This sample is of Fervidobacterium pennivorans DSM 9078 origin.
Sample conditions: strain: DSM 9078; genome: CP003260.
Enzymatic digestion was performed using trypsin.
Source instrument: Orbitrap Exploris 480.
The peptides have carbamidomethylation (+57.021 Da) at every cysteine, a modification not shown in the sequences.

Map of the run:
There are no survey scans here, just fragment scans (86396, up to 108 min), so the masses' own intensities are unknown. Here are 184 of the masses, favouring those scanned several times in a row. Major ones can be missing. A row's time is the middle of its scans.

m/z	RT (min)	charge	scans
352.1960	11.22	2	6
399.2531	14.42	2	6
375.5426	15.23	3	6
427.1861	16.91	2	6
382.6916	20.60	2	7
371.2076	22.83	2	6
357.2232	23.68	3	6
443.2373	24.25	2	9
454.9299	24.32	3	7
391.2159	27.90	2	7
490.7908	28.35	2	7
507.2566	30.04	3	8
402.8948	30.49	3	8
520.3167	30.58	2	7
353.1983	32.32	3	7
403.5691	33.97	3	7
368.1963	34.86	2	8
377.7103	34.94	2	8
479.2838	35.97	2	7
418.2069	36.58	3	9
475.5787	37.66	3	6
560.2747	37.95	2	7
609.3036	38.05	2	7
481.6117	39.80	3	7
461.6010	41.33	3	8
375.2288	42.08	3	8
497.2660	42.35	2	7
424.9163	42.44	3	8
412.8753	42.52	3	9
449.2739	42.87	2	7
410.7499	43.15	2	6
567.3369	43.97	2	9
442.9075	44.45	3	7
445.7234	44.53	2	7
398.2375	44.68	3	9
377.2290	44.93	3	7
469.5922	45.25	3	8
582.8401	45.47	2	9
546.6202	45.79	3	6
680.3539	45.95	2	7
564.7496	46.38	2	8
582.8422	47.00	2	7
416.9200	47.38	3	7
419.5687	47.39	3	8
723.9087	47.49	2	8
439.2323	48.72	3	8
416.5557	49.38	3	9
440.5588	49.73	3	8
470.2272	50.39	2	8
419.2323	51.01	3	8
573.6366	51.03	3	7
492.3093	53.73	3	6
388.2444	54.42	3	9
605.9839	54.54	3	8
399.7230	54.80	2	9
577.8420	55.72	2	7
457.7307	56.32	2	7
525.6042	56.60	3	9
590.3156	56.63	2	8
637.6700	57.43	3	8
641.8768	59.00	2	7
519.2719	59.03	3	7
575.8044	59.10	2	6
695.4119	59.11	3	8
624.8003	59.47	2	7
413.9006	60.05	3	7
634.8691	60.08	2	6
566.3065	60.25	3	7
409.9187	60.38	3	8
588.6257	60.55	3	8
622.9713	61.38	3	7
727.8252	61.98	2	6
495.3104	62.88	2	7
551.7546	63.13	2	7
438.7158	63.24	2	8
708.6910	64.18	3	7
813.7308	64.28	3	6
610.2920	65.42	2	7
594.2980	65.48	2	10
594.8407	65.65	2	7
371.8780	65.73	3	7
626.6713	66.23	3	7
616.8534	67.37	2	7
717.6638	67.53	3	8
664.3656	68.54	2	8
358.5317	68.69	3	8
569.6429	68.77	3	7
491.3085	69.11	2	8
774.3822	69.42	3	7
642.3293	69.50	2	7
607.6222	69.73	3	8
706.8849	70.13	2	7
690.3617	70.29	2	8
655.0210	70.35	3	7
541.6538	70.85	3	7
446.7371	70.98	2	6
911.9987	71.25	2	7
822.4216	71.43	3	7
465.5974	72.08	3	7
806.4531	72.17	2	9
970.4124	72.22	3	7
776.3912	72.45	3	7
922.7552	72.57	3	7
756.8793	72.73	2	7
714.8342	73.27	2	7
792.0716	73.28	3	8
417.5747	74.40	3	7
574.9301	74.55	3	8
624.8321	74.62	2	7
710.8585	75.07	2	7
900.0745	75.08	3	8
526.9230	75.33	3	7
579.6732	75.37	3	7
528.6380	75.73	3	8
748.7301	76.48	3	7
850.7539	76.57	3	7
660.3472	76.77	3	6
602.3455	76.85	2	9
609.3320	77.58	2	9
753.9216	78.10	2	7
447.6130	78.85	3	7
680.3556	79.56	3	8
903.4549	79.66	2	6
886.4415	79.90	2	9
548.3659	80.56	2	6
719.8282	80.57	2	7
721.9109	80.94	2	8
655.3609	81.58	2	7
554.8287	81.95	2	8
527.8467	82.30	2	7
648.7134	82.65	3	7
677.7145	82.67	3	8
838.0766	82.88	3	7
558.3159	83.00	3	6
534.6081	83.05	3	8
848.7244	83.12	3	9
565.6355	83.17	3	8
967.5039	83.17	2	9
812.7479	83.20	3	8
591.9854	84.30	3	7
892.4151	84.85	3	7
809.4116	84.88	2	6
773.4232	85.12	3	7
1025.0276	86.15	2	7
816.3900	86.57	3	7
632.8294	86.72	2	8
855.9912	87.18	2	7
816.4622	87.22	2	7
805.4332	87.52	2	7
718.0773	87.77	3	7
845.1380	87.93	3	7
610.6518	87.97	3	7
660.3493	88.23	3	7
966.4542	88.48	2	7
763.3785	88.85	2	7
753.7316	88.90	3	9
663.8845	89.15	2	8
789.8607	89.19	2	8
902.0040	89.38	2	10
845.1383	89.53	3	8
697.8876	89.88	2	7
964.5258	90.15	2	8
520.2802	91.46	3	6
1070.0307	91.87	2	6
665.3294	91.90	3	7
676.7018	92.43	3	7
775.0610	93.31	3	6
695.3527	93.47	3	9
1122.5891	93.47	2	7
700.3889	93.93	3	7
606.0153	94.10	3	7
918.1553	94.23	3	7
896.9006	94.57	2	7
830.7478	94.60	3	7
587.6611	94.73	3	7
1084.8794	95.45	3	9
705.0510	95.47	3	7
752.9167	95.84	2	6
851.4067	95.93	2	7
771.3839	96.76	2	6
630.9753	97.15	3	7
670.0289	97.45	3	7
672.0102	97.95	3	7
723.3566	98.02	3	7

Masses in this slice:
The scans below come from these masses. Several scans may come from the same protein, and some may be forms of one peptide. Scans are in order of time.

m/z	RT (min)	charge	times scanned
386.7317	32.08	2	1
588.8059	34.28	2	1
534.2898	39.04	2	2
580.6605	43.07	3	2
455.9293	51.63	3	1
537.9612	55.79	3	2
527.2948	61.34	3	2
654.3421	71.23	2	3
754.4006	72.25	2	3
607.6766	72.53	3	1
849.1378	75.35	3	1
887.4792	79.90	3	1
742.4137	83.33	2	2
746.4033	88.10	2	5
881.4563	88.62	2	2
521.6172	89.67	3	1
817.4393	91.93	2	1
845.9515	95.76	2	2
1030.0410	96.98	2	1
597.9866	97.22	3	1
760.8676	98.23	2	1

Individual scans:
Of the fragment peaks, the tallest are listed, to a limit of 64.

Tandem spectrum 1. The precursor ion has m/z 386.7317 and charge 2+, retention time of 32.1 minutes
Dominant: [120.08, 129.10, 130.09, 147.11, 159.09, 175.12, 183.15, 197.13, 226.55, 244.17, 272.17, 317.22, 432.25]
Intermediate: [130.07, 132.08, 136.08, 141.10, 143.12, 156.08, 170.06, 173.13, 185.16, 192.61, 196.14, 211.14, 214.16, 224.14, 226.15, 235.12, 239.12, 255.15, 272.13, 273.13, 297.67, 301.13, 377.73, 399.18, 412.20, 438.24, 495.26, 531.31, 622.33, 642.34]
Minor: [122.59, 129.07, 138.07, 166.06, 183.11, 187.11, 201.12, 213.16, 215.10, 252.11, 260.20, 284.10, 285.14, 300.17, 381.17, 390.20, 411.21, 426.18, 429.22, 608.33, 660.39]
Peak assignments:
mz,ion
129.10,y(1)-H2O
130.09,y(1)-NH3
147.11,y(1)
214.16,a(2)
224.14,b(2)-H2O
260.20,y(2)
317.22,y(3)
377.73,parent-H2O++
432.25,y(4)
438.24,b(4)-H2O
495.26,b(5)-H2O
531.31,y(5)
608.33,b(6)-H2O
Likeliest peptide: QLVDGIK 0.99
From: Hydrogenase, Fe-only (Ferpe_0292, H9UA90)

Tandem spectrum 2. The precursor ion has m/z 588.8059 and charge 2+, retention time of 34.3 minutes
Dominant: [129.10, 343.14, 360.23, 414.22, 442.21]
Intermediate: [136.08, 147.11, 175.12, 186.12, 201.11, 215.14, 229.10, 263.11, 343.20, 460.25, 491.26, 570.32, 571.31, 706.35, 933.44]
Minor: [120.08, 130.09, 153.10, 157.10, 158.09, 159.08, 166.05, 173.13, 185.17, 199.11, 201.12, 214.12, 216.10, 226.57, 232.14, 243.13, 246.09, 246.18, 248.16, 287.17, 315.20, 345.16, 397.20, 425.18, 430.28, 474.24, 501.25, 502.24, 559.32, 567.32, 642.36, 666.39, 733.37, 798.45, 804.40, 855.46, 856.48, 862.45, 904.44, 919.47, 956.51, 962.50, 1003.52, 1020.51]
Peak assignments:
mz,ion
129.10,a(2)
157.10,b(2)
158.09,y(1)-NH3
175.12,y(1)
430.28,y(4)
502.24,y(10)-NH3++
559.32,y(5)
642.36,y(6)-CH4SO
706.35,y(6)
798.45,y(8)-CH4SO
855.46,y(9)-CH4SO
862.45,y(8)
919.47,y(9)
956.51,y(10)-CH4SO
1020.51,y(10)
Likeliest peptide: GVTGGVM[Oxidation]EAALR 0.85
From: Hydrogenase, Fe-only (Ferpe_0292, H9UA90)

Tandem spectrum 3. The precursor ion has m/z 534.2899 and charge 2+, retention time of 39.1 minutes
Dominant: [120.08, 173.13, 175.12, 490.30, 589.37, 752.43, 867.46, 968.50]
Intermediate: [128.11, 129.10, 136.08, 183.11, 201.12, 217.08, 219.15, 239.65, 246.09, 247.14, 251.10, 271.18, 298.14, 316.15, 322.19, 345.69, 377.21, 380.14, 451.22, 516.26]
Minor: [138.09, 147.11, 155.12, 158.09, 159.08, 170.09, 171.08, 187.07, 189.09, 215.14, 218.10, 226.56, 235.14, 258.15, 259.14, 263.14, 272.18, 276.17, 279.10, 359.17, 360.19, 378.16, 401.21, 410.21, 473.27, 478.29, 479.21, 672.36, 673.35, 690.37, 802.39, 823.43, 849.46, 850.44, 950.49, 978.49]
Peak assignments:
mz,ion
136.08,immonium Y
158.09,y(1)-NH3
173.13,a(2)
175.12,y(1)
183.11,b(2)-H2O
189.09,internal TD-CO
201.12,b(2)
215.14,internal IT
217.08,internal TD
235.14,internal YV-CO
251.10,internal DY-CO
259.14,y(2)-NH3
263.14,internal YV
276.17,y(2)
279.10,internal DY
298.14,b(3)-H2O
316.15,b(3)
360.19,y(3)-NH3
377.21,y(3)
378.16,internal DYV
380.14,internal TDY
451.22,a(4)
473.27,y(4)-NH3
479.21,b(4)
490.30,y(4)
589.37,y(5)
752.43,y(6)
867.46,y(7)
950.49,y(8)-H2O
968.50,y(8)
Likeliest peptide: VTDYVITTR 0.99
From: Hydrogenase, Fe-only (Ferpe_0292, H9UA90)

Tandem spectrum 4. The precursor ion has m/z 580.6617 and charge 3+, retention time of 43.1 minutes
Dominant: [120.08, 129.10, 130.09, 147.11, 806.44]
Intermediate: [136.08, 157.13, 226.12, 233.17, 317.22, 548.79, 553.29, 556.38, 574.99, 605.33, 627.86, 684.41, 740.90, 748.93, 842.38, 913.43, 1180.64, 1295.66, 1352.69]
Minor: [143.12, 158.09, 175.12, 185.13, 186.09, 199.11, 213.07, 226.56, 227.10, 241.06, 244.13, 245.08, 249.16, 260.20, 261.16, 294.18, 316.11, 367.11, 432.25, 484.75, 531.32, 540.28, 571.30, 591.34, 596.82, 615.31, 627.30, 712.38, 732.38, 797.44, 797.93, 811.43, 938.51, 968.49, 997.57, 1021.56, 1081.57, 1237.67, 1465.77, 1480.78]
Relative to scan 1, the neutral mass is about 967.51 Da heavier. Recurring here: scan 1's y(1), y(2), y(3) and y(4).
Peak assignments:
mz,ion
129.10,y(1)-H2O
130.09,y(1)-NH3
147.11,y(1)
226.12,b(2)-H2O
227.10,b(2)-NH3
244.13,b(2)
245.08,internal DE
260.20,y(2)
317.22,y(3)
432.25,y(4)
540.28,b(9)-NH3++
548.79,b(9)++
574.99,parent-NH3+++
596.82,b(10)-NH3++
605.33,b(10)++
627.86,y(11)++
684.41,y(12)++
712.38,b(12)++
732.38,b(13)-NH3++
740.90,b(13)++
748.93,y(13)++
797.44,b(14)++
797.93,y(14)-NH3++
806.44,y(14)++
997.57,y(9)
1480.78,b(13)
Likeliest peptide: KDEITRPQQLVDGIK 0.99
From: Hydrogenase, Fe-only (Ferpe_0292, H9UA90)

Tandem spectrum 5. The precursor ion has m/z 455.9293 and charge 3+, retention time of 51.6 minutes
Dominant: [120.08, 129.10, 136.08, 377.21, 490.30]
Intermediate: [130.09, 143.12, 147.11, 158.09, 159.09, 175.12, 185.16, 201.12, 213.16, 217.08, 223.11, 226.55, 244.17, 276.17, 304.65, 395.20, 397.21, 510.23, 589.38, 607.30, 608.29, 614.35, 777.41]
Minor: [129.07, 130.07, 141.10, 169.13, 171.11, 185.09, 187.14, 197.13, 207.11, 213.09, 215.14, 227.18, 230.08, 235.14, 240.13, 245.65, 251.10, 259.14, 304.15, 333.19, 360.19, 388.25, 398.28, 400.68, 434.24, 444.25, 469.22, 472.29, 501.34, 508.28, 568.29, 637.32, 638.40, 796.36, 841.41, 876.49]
Against scan 3, this peptide measures about 298.20 Da heavier. Recurring here: that scan's y(1), y(2), y(3), y(4) and y(5). Shifted by that mass: scan 3's b(3) to 614.35 (b(6) here), b(4) to 777.41 (b(7) here).
Peak assignments:
mz,ion
136.08,immonium Y
141.10,b(3)-H2O++
143.12,a(2)
158.09,y(1)-NH3
171.11,b(2)
175.12,y(1)
185.16,internal VI-CO
187.14,internal IT-CO
197.13,internal IT-H2O
201.12,internal VT
213.16,internal VI
215.14,internal IT
217.08,internal TD
245.65,y(4)++
259.14,y(2)-NH3
276.17,y(2)
360.19,y(3)-NH3
377.21,y(3)
398.28,b(4)
434.24,y(7)++
444.25,internal KVTD
472.29,y(4)-H2O
490.30,y(4)
589.38,y(5)
614.35,b(6)
777.41,b(7)
876.49,b(8)
Likeliest peptide: GIKVTDYVITTR 0.99
From: Hydrogenase, Fe-only (Ferpe_0292, H9UA90)

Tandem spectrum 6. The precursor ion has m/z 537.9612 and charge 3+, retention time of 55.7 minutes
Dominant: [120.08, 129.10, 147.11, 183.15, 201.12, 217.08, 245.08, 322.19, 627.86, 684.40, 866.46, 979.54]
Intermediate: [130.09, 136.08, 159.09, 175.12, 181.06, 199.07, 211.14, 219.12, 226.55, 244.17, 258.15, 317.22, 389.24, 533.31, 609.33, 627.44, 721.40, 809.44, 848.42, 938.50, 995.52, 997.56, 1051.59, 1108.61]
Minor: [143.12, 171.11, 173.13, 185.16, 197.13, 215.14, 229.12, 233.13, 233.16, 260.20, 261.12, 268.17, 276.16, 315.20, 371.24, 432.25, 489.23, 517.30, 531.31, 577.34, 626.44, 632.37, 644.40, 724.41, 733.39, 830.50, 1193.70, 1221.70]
Against scan 4, this peptide measures about 128.10 Da lighter. Recurring here: scan 4's y(1), y(2), y(3), y(4), y(9), y(11)++ and y(12)++. Shifted by that mass, divided by the ion's charge: that scan's b(14)++ to 733.39 (b(13)++ here).
Peak assignments:
mz,ion
129.10,y(1)-H2O
130.09,y(1)-NH3
147.11,y(1)
217.08,a(2)
245.08,b(2)
260.20,y(2)
317.22,y(3)
432.25,y(4)
531.31,y(5)
577.34,y(10)++
627.86,y(11)++
644.40,y(6)
684.40,y(12)++
733.39,b(13)++
979.54,y(9)-H2O
997.56,y(9)
Likeliest peptide: DEITRPQQLVDGIK 0.99
From: Hydrogenase, Fe-only (Ferpe_0292, H9UA90)

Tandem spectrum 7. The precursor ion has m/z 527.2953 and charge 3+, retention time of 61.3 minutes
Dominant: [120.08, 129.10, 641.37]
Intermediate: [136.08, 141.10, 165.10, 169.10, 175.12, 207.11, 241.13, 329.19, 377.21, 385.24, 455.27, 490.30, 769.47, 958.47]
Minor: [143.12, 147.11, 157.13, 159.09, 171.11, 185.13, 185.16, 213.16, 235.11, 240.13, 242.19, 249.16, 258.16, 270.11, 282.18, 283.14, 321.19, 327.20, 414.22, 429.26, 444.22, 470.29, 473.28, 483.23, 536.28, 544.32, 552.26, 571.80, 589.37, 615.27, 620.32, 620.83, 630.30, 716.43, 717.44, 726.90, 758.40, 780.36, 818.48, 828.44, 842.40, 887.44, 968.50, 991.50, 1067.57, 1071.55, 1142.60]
Against scan 5, this peptide measures about 214.10 Da heavier. The peaks in common include that scan's y(1), y(3), y(4) and y(5). Shifted by that mass: that scan's b(6) to 828.44 (b(8) here), b(7) to 991.50 (b(9) here).
Peak assignments:
mz,ion
136.08,immonium Y
175.12,y(1)
258.16,y(2)-H2O
377.21,y(3)
490.30,y(4)
589.37,y(5)
828.44,b(8)
968.50,y(8)
991.50,b(9)
1067.57,y(9)
Likeliest peptide: VDGIKVTDYVITTR 0.90
From: Hydrogenase, Fe-only (Ferpe_0292, H9UA90)

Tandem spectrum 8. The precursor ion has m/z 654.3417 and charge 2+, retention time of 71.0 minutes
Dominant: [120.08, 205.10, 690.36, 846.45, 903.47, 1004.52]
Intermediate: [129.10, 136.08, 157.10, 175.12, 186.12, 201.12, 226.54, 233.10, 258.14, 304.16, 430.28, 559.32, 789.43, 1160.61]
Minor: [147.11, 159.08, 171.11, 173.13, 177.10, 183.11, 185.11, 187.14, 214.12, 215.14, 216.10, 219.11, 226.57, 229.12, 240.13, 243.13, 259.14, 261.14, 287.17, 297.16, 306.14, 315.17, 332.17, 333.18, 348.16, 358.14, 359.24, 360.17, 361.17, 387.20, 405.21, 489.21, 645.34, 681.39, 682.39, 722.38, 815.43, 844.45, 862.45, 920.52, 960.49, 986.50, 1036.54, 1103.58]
Relative to scan 2, the neutral mass is about 131.07 Da heavier. The peaks in common include scan 2's y(1), y(4) and y(5).
Peak assignments:
mz,ion
120.08,immonium F
129.10,internal GV-CO
157.10,internal GV
159.08,internal TG
173.13,internal VT-CO
175.12,y(1)
177.10,a(2)
183.11,internal VT-H2O
201.12,internal VT
205.10,b(2)
214.12,internal GGV
216.10,internal TGG
240.13,internal GVT-H2O
258.14,internal GVT
304.16,b(3)
315.17,internal GVTG
359.24,y(3)
387.20,b(4)-H2O
405.21,b(4)
430.28,y(4)
559.32,y(5)
645.34,parent-H2O++
690.36,y(6)
789.43,y(7)
846.45,y(8)
903.47,y(9)
986.50,y(10)-H2O
1004.52,y(10)
1103.58,y(11)
1160.61,y(12)
Likeliest peptide: FGVTGGVMEAALR 0.99
From: Hydrogenase, Fe-only (Ferpe_0292, H9UA90)

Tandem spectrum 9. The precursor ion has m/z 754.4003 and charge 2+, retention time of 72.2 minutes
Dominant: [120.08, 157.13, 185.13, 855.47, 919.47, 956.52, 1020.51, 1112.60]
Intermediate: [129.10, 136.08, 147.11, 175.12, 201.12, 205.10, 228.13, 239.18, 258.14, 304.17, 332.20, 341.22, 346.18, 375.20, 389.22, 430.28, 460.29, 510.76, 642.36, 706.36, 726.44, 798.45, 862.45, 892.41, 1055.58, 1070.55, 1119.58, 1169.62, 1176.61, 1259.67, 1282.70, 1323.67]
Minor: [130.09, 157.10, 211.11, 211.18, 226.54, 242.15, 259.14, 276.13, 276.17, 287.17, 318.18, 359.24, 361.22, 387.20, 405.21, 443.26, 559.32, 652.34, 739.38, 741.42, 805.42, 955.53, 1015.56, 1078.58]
Peak assignments:
mz,ion
120.08,immonium F
129.10,internal GV-CO
157.10,internal GV
157.13,a(2)
175.12,y(1)
185.13,b(2)
201.12,internal VT
205.10,internal FG
258.14,internal GVT
304.17,internal FGV
318.18,internal IFG
332.20,b(3)
359.24,y(3)
361.22,a(4)
389.22,b(4)
405.21,internal FGVT
430.28,y(4)
510.76,y(10)++
559.32,y(5)
642.36,y(6)-CH4SO
706.36,y(6)
741.42,y(7)-CH4SO
798.45,y(8)-CH4SO
805.42,y(7)
855.47,y(9)-CH4SO
862.45,y(8)
919.47,y(9)
956.52,y(10)-CH4SO
1020.51,y(10)
1055.58,y(11)-CH4SO
1112.60,y(12)-CH4SO
1119.58,y(11)
1176.61,y(12)
1259.67,y(13)-CH4SO
1323.67,y(13)
Likeliest peptide: AIFGVTGGVM[Oxidation]EAALR 0.50; ALFGVTGGVM[Oxidation]EAALR 0.50
From: Hydrogenase, Fe-only (Ferpe_0292, H9UA90)

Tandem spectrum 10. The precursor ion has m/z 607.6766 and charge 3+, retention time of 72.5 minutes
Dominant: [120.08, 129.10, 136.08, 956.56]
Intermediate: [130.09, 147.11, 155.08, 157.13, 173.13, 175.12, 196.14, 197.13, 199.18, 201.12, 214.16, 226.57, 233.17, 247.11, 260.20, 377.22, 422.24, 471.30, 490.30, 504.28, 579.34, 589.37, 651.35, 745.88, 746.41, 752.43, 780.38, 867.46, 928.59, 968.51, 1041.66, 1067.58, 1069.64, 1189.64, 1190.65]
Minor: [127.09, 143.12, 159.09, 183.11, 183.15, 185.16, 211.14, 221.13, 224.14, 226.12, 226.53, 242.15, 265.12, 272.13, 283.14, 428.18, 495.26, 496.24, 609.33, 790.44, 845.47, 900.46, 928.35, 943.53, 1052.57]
Compared with scan 7, the neutral mass is about 241.14 Da heavier. Recurring here: scan 7's y(1), y(3), y(4), y(5), y(8) and y(9).
Peak assignments:
mz,ion
136.08,immonium Y
175.12,y(1)
214.16,a(2)
224.14,b(2)-H2O
242.15,b(2)
272.13,internal VDG
377.22,y(3)
490.30,y(4)
495.26,b(5)-H2O
496.24,b(5)-NH3
589.37,y(5)
609.33,b(6)-NH3
752.43,y(6)
790.44,y(14)++
867.46,y(7)
968.51,y(8)
1052.57,b(10)-NH3
1067.58,y(9)
Likeliest peptide: QLVDGIKVTDYVITTR 0.99
From: Hydrogenase, Fe-only (Ferpe_0292, H9UA90)

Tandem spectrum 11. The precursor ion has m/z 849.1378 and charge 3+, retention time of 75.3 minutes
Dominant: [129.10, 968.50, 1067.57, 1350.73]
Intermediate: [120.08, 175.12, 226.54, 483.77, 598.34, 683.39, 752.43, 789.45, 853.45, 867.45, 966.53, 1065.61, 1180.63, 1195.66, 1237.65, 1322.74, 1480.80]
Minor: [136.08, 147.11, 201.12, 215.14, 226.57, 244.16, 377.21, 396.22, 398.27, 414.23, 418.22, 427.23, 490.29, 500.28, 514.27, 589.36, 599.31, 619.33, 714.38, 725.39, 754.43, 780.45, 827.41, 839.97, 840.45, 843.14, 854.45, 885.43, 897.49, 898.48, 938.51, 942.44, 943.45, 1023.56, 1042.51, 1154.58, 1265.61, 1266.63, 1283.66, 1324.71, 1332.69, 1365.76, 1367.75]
Compared with scan 10, this peptide measures about 724.38 Da heavier. Recurring here: scan 10's y(1), y(3), y(4), y(5), y(6), y(7), y(8) and y(9). Shifted by that mass: scan 10's b(2) to 966.53 (b(8) here).
Peak assignments:
mz,ion
136.08,immonium Y
175.12,y(1)
201.12,internal VT
215.14,a(2)
377.21,y(3)
398.27,internal GIKV
414.23,internal DGIK
418.22,b(7)-H2O++
427.23,b(7)++
483.77,b(8)++
490.29,y(4)
500.28,b(4)
589.36,y(5)
598.34,y(10)++
619.33,b(11)++
683.39,y(12)++
725.39,b(6)
752.43,y(6)
780.45,b(14)-H2O++
789.45,b(14)++
839.97,b(15)++
843.14,parent-H2O+++
853.45,b(7)
867.45,y(7)
897.49,b(16)++
966.53,b(8)
968.50,y(8)
1023.56,y(18)++
1065.61,b(9)
1067.57,y(9)
1180.63,b(10)
1195.66,y(10)
1237.65,b(11)
1322.74,a(12)
1350.73,b(12)
1365.76,y(12)
1480.80,y(13)
Likeliest peptide: EITRPQQLVDGIKVTDYVITTR 0.99
From: Hydrogenase, Fe-only (Ferpe_0292, H9UA90)

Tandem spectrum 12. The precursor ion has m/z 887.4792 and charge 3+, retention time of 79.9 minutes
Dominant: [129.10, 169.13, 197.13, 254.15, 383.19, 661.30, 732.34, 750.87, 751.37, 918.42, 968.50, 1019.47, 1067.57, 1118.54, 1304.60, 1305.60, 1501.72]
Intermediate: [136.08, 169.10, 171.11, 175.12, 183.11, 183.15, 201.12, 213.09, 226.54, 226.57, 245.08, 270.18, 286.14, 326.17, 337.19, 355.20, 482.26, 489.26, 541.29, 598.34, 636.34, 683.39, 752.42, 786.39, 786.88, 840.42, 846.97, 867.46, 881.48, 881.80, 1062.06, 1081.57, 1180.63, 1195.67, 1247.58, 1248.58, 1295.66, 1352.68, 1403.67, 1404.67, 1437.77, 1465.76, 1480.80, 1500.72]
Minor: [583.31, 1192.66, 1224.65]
Against scan 11, this peptide measures about 115.02 Da heavier. The peaks in common include that scan's y(6), y(7), y(8), y(9), y(10), y(10)++, y(12)++ and y(13). Moved by the same mass, divided by the ion's charge: that scan's b(6) to 840.42 (b(7) here), b(8) to 1081.57 (b(9) here), b(8)++ to 541.29 (b(9)++ here), b(9) to 1180.63 (b(10) here), b(10) to 1295.66 (b(11) here).
Peak assignments:
mz,ion
136.08,immonium Y
175.12,y(1)
245.08,b(2)
286.14,internal DGI
541.29,b(9)++
598.34,y(10)++
683.39,y(12)++
752.42,y(6)
840.42,b(7)
846.97,b(15)++
867.46,y(7)
881.48,parent-H2O+++
881.80,parent-NH3+++
968.50,y(8)
1067.57,y(9)
1081.57,b(9)
1180.63,b(10)
1195.67,y(10)
1295.66,b(11)
1352.68,b(12)
1437.77,a(13)
1465.76,b(13)
1480.80,y(13)
Likeliest peptide: DEITRPQQLVDGIKVTDYVITTR 0.99
From: Hydrogenase, Fe-only (Ferpe_0292, H9UA90)
Likely interfering peptide: LSAPVGEVTWAGDWQR (2+), giving b(2) 201.12, y(3) 489.26, y(5) 661.30, y(6) 732.34, y(7) 918.42, y(8) 1019.47, y(9) 1118.54, y(10) 1247.58, y(11) 1304.60, y(12) 1403.67, y(13) 1500.72

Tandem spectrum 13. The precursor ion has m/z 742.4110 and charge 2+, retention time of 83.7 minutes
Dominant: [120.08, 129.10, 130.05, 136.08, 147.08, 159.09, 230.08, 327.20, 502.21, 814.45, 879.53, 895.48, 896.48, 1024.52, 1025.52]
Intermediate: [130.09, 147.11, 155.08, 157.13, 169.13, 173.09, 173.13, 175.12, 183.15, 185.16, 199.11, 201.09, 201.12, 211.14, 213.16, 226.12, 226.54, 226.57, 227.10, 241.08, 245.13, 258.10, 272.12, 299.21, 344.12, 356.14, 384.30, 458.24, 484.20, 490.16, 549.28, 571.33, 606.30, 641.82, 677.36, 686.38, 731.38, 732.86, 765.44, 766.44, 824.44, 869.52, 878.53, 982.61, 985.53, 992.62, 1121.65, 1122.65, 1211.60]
Peak assignments:
mz,ion
120.08,immonium F
130.05,y(1)-NH3
147.08,y(1)
258.10,y(2)-H2O
299.21,b(3)
484.20,y(4)-H2O
502.21,y(4)
677.36,y(12)-NH3++
869.52,b(8)
982.61,b(9)
Likeliest peptide: LKGIPFVNLPEEQ 0.55
From: Hydrogenase, Fe-only (Ferpe_0292, H9UA90), if the peptide is right

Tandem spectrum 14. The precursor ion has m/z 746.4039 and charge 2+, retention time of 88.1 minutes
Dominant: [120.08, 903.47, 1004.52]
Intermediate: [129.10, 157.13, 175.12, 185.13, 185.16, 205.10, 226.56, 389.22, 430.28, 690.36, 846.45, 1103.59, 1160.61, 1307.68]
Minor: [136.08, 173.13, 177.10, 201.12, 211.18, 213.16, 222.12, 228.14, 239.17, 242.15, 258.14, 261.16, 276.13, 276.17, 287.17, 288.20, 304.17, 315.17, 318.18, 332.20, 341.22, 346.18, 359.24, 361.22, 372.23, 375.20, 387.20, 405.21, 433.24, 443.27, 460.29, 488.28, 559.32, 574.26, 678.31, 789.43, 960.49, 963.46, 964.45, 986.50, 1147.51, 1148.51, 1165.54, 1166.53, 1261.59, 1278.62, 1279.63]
Peak assignments:
mz,ion
120.08,immonium F
157.13,a(2)
173.13,internal VT-CO
175.12,y(1)
177.10,internal FG-CO
185.13,b(2)
201.12,internal VT
205.10,internal FG
258.14,internal GVT
261.16,internal IF
288.20,y(2)
304.17,internal FGV
315.17,internal GVTG
318.18,internal IFG
332.20,b(3)
359.24,y(3)
361.22,a(4)
389.22,b(4)
405.21,internal FGVT
430.28,y(4)
460.29,a(5)
488.28,b(5)
559.32,y(5)
690.36,y(6)
789.43,y(7)
846.45,y(8)
903.47,y(9)
986.50,y(10)-H2O
1004.52,y(10)
1103.59,y(11)
1160.61,y(12)
1307.68,y(13)
Likeliest peptide: AIFGVTGGVMEAALR 0.50; ALFGVTGGVMEAALR 0.50
From: Hydrogenase, Fe-only (Ferpe_0292, H9UA90)

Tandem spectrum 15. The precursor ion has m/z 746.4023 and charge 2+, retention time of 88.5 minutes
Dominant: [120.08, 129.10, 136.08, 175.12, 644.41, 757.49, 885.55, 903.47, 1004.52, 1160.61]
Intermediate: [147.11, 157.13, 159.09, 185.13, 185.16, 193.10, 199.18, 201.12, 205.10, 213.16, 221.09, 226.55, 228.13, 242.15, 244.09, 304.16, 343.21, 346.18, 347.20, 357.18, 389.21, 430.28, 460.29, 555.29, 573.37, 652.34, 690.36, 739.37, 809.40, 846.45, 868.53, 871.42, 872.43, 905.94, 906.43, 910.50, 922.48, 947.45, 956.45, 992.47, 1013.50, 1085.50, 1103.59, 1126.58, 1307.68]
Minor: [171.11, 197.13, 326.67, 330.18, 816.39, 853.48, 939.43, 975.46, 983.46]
Peak assignments:
mz,ion
120.08,immonium F
157.13,a(2)
175.12,y(1)
185.13,b(2)
304.16,internal FGV
389.21,b(4)
430.28,y(4)
690.36,y(6)
846.45,y(8)
903.47,y(9)
1004.52,y(10)
1103.59,y(11)
1160.61,y(12)
1307.68,y(13)
Likeliest peptide: AIFGVTGGVMEAALR 0.50; ALFGVTGGVMEAALR 0.50
From: Hydrogenase, Fe-only (Ferpe_0292, H9UA90)

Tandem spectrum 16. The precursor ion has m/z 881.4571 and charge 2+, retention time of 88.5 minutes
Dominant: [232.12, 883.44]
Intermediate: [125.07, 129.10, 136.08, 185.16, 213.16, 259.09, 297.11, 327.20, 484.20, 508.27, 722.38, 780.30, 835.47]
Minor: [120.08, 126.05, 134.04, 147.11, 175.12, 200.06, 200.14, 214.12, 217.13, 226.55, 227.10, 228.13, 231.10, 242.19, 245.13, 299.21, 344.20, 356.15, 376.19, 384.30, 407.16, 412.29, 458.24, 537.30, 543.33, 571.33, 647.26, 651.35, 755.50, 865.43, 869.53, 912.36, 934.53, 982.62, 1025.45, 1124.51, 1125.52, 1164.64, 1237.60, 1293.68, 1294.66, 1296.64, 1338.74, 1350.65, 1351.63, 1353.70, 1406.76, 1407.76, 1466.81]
Peak assignments:
mz,ion
120.08,immonium F
134.04,y(1)
136.08,immonium Y
242.19,b(2)
297.11,y(2)
299.21,b(3)
384.30,a(4)
407.16,y(3)-H2O
412.29,b(4)
755.50,b(7)
780.30,y(6)
869.53,b(8)
982.62,b(9)
1350.65,y(11)
Likeliest peptide: LKGIPFVNLPEEQYD 0.90
From: Hydrogenase, Fe-only (Ferpe_0292, H9UA90)

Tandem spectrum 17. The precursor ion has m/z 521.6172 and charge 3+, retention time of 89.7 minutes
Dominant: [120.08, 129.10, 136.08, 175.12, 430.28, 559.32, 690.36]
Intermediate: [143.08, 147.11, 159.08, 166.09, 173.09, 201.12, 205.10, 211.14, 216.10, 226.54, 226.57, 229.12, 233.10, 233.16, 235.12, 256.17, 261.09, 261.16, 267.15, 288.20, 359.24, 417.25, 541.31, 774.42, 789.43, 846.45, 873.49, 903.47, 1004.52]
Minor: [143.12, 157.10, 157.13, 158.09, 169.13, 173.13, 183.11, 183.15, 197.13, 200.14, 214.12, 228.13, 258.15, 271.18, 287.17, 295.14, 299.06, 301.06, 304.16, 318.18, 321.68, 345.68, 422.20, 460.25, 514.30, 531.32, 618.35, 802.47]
Relative to scan 8, the neutral mass is about 255.16 Da heavier. The peaks in common include that scan's y(1), y(3), y(4), y(6), y(7), y(8) and y(9). Shifted by that mass: scan 8's b(2) to 460.25 (b(5) here), b(3) to 559.32 (b(6) here).
Peak assignments:
mz,ion
120.08,immonium F
129.10,internal GV-CO
143.08,b(2)
157.10,internal GV
158.09,y(1)-NH3
159.08,internal TG
173.13,internal VT-CO
175.12,y(1)
183.11,internal VT-H2O
201.12,internal VT
205.10,internal FG
214.12,internal GGV
216.10,internal TGG
233.10,internal ME-CO
233.16,internal LF-CO
256.17,b(3)
258.15,internal GVT
261.09,internal ME
261.16,internal LF
271.18,y(2)-NH3
288.20,y(2)
304.16,internal FGV
318.18,internal LFG
345.68,y(6)++
359.24,y(3)
417.25,internal LFGV
430.28,y(4)
460.25,b(5)
531.32,a(6)
541.31,b(6)-H2O
559.32,b(6)
690.36,y(6)
774.42,b(9)
789.43,y(7)
846.45,y(8)
873.49,b(10)
903.47,y(9)
1004.52,b(11)
Likeliest peptide: AALFGVTGGVMEAALR 0.99
From: Hydrogenase, Fe-only (Ferpe_0292, H9UA90)

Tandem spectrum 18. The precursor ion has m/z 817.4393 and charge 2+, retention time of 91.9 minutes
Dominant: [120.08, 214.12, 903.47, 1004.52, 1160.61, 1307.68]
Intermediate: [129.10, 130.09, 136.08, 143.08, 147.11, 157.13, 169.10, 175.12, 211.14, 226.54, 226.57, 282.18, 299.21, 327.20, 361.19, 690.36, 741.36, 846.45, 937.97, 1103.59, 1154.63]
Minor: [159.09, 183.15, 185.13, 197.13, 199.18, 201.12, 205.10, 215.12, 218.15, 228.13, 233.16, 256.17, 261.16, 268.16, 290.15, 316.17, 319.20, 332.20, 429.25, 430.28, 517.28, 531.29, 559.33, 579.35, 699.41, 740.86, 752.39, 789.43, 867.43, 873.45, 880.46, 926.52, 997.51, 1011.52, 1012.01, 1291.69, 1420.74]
Compared with scan 17, the neutral mass is about 71.03 Da heavier. Recurring here: scan 17's b(2), y(1), y(4), y(6), y(7), y(8) and y(9). Shifted by that mass: scan 17's b(3) to 327.20 (b(4) here), b(5) to 531.29 (b(6) here).
Peak assignments:
mz,ion
120.08,immonium F
143.08,b(2)
157.13,internal AL-CO
175.12,y(1)
185.13,internal AL
201.12,internal VT
205.10,internal FG
214.12,b(3)
233.16,internal LF-CO
256.17,internal AAL
261.16,internal LF
299.21,a(4)
327.20,b(4)
332.20,internal ALF
430.28,y(4)
531.29,b(6)
690.36,y(6)
789.43,y(7)
846.45,y(8)
903.47,y(9)
1004.52,y(10)
1103.59,y(11)
1160.61,y(12)
1307.68,y(13)
Likeliest peptide: AAALFGVTGGVMEAALR 0.99
From: Hydrogenase, Fe-only (Ferpe_0292, H9UA90)

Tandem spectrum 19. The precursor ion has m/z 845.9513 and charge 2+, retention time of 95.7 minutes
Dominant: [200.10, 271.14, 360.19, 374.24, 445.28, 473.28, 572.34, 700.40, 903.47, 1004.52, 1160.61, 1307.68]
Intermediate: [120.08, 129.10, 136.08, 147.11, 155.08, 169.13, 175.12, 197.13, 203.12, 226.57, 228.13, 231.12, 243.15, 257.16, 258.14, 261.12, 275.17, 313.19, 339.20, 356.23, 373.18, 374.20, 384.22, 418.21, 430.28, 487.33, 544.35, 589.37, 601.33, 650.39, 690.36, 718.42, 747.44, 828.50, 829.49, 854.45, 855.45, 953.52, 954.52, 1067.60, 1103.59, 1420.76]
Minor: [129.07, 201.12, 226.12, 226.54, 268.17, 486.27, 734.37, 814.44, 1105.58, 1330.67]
Against scan 18, the neutral mass is about 57.02 Da heavier. Shared peaks include scan 18's y(1), y(4), y(6), y(9), y(10), y(11), y(12) and y(13). Shifted by that mass: that scan's b(2) to 200.10 (b(3) here), b(3) to 271.14 (b(4) here), b(4) to 384.22 (b(5) here).
Peak assignments:
mz,ion
120.08,immonium F
129.07,b(2)
175.12,y(1)
200.10,b(3)
243.15,a(4)
258.14,internal GVT
271.14,b(4)
356.23,a(5)
384.22,b(5)
430.28,y(4)
690.36,y(6)
903.47,y(9)
1004.52,y(10)
1103.59,y(11)
1160.61,y(12)
1307.68,y(13)
1420.76,y(14)
Likeliest peptide: GAAALFGVTGGVMEAALR 0.99
From: Hydrogenase, Fe-only (Ferpe_0292, H9UA90)

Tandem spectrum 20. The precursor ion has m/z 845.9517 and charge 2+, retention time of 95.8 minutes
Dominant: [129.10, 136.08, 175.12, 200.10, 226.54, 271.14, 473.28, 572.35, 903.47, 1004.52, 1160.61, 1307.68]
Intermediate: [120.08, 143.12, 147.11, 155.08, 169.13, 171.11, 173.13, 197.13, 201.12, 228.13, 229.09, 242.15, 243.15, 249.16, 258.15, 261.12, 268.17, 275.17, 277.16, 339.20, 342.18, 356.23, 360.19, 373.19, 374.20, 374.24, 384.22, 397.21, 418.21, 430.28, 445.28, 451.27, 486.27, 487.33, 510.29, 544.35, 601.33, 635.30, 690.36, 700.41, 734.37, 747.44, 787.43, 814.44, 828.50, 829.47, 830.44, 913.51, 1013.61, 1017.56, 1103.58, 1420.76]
Same precursor as scan 19 and at about the same time. Shared peaks include scan 19's y(4), y(6), y(9), y(10), y(11), y(12), y(13) and y(14).
Peak assignments:
mz,ion
120.08,immonium F
175.12,y(1)
200.10,b(3)
243.15,a(4)
258.15,internal GVT
271.14,b(4)
356.23,a(5)
384.22,b(5)
430.28,y(4)
690.36,y(6)
903.47,y(9)
1004.52,y(10)
1103.58,y(11)
1160.61,y(12)
1307.68,y(13)
1420.76,y(14)
Likeliest peptide: GAAALFGVTGGVMEAALR 0.99
From: Hydrogenase, Fe-only (Ferpe_0292, H9UA90)

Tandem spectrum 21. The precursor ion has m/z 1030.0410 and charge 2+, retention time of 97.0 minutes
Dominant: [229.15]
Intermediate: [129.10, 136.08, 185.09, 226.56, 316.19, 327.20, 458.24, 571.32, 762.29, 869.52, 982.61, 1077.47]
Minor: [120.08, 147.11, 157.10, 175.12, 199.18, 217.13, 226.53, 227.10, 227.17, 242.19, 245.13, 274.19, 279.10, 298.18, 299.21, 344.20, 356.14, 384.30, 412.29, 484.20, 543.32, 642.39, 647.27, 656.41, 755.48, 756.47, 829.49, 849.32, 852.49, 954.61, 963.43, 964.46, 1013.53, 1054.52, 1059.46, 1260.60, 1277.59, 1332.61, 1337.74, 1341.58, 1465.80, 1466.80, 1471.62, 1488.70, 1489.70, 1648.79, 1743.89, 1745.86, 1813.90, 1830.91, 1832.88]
Against scan 16, this peptide measures about 297.17 Da heavier. Shared peaks include scan 16's b(2), b(3), b(4), b(7), b(8) and b(9). Shifted by that mass: scan 16's y(6) to 1077.47 (y(9) here).
Peak assignments:
mz,ion
120.08,immonium F
136.08,immonium Y
157.10,internal SP-CO
185.09,internal SP
217.13,internal PF-CO
227.10,internal PE
229.15,y(2)
242.19,b(2)
245.13,internal PF
279.10,internal YD
298.18,y(3)-H2O
299.21,b(3)
316.19,y(3)
327.20,internal VNL
344.20,internal PFV
356.14,internal PEE
384.30,a(4)
412.29,b(4)
458.24,internal PFVN
484.20,internal PEEQ
571.32,internal PFVNL
647.27,internal PEEQY
656.41,b(6)
755.48,b(7)
762.29,internal PEEQYD
852.49,b(8)-NH3
869.52,b(8)
954.61,a(9)
982.61,b(9)
1059.46,y(9)-H2O
1077.47,y(9)
1337.74,b(12)
1465.80,b(13)
1466.80,b(13) isotope
1743.89,b(15)
1813.90,b(16)-NH3
1830.91,b(16)
Likeliest peptide: LKGIPFVNLPEEQYDSPL 0.99
From: Hydrogenase, Fe-only (Ferpe_0292, H9UA90)

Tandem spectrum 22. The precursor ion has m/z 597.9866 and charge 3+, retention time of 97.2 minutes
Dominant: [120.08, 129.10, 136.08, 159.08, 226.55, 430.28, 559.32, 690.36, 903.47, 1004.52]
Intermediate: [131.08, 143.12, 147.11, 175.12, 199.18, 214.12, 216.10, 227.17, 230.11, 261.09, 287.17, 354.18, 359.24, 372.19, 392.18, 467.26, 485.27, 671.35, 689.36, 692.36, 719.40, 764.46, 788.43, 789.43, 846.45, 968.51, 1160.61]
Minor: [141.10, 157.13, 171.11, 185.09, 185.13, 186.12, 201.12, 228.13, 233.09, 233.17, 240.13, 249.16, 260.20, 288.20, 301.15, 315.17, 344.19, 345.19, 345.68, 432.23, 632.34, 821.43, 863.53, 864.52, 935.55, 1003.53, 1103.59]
Relative to scan 20, this peptide measures about 101.05 Da heavier. The peaks in common include scan 20's y(1), y(4), y(6), y(9), y(10), y(11) and y(12). Shifted by that mass: that scan's b(3) to 301.15 (b(4) here), b(4) to 372.19 (b(5) here), b(5) to 485.27 (b(6) here).
Peak assignments:
mz,ion
120.08,immonium F
131.08,a(2)
157.13,internal AL-CO
159.08,b(2)
175.12,y(1)
185.13,internal AL
201.12,internal VT
214.12,internal AAA
216.10,internal TGG
230.11,b(3)
233.09,internal ME-CO
261.09,internal ME
288.20,y(2)
301.15,b(4)
315.17,internal GVTG
344.19,a(5)
345.68,y(6)++
354.18,b(5)-H2O
359.24,y(3)
372.19,b(5)
430.28,y(4)
467.26,b(6)-H2O
485.27,b(6)
559.32,y(5)
632.34,b(7)
671.35,b(8)-H2O
689.36,b(8)
690.36,y(6)
788.43,b(9)
789.43,y(7)
846.45,y(8)
903.47,y(9)
1003.53,b(12)
1004.52,y(10)
1103.59,y(11)
1160.61,y(12)
Likeliest peptide: TGAAALFGVTGGVMEAALR 0.99
From: Hydrogenase, Fe-only (Ferpe_0292, H9UA90)

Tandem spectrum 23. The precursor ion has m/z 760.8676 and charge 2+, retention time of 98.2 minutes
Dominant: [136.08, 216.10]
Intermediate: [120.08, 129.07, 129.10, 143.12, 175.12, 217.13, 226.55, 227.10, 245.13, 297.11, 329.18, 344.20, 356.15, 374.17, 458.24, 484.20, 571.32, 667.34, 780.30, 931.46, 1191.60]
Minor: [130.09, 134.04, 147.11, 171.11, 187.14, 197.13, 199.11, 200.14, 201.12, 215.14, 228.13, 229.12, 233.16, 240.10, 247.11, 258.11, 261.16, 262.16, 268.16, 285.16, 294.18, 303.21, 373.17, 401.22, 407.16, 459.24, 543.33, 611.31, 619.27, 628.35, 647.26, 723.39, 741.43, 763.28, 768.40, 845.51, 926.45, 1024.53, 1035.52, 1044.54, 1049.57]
Relative to scan 16, the neutral mass is about 241.18 Da lighter. Shared peaks include scan 16's y(1), y(2) and y(6). Moved by the same mass: scan 16's b(4) to 171.11 (b(2) here), b(8) to 628.35 (b(6) here), b(9) to 741.43 (b(7) here).
Peak assignments:
mz,ion
120.08,immonium F
134.04,y(1)
136.08,immonium Y
143.12,a(2)
171.11,b(2)
268.16,b(3)
297.11,y(2)
344.20,internal PFV
356.15,internal PEE
407.16,y(3)-H2O
458.24,internal PFVN
484.20,internal PEEQ
571.32,internal PFVNL
611.31,b(6)-NH3
628.35,b(6)
741.43,b(7)
763.28,y(6)-NH3
780.30,y(6)
Likeliest peptide: GIPFVNLPEEQYD 0.99
From: Hydrogenase, Fe-only (Ferpe_0292, H9UA90)

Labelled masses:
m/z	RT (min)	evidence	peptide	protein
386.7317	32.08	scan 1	QLVDGIK	Hydrogenase, Fe-only (H9UA90)
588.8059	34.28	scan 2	GVTGGVM[Oxidation]EAALR	Hydrogenase, Fe-only (H9UA90)
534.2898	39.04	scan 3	VTDYVITTR	Hydrogenase, Fe-only (H9UA90)
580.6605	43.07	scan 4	KDEITRPQQLVDGIK	Hydrogenase, Fe-only (H9UA90)
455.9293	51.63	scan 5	GIKVTDYVITTR	Hydrogenase, Fe-only (H9UA90)
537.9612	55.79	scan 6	DEITRPQQLVDGIK	Hydrogenase, Fe-only (H9UA90)
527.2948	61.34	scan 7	VDGIKVTDYVITTR	Hydrogenase, Fe-only (H9UA90)
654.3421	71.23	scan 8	FGVTGGVMEAALR	Hydrogenase, Fe-only (H9UA90)
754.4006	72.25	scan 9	AIFGVTGGVM[Oxidation]EAALR (I or L uncertain)	Hydrogenase, Fe-only (H9UA90)
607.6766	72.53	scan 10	QLVDGIKVTDYVITTR	Hydrogenase, Fe-only (H9UA90)
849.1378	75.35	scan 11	EITRPQQLVDGIKVTDYVITTR	Hydrogenase, Fe-only (H9UA90)
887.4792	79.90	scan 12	DEITRPQQLVDGIKVTDYVITTR	Hydrogenase, Fe-only (H9UA90)
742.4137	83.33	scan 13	LKGIPFVNLPEEQ (uncertain)	Hydrogenase, Fe-only (H9UA90), if the peptide is right
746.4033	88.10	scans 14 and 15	AIFGVTGGVMEAALR (I or L uncertain)	Hydrogenase, Fe-only (H9UA90)
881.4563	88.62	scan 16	LKGIPFVNLPEEQYD	Hydrogenase, Fe-only (H9UA90)
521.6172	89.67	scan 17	AALFGVTGGVMEAALR	Hydrogenase, Fe-only (H9UA90)
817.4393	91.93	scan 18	AAALFGVTGGVMEAALR	Hydrogenase, Fe-only (H9UA90)
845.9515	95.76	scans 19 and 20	GAAALFGVTGGVMEAALR	Hydrogenase, Fe-only (H9UA90)
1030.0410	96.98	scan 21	LKGIPFVNLPEEQYDSPL	Hydrogenase, Fe-only (H9UA90)
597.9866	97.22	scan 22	TGAAALFGVTGGVMEAALR	Hydrogenase, Fe-only (H9UA90)
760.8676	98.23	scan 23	GIPFVNLPEEQYD	Hydrogenase, Fe-only (H9UA90)

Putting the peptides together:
- Scans 1, 2, 3, 4, 5, 6, 7, 8, 9, 10, 11, 12, 14, 15, 16, 17, 18, 19, 20, 21, 22 and 23: 19 peptides of Hydrogenase, Fe-only (Ferpe_0292, H9UA90). These scans cover residues 360-383, 391-408 and 412-430 of its 588 residues. Scan 13 may belong here too.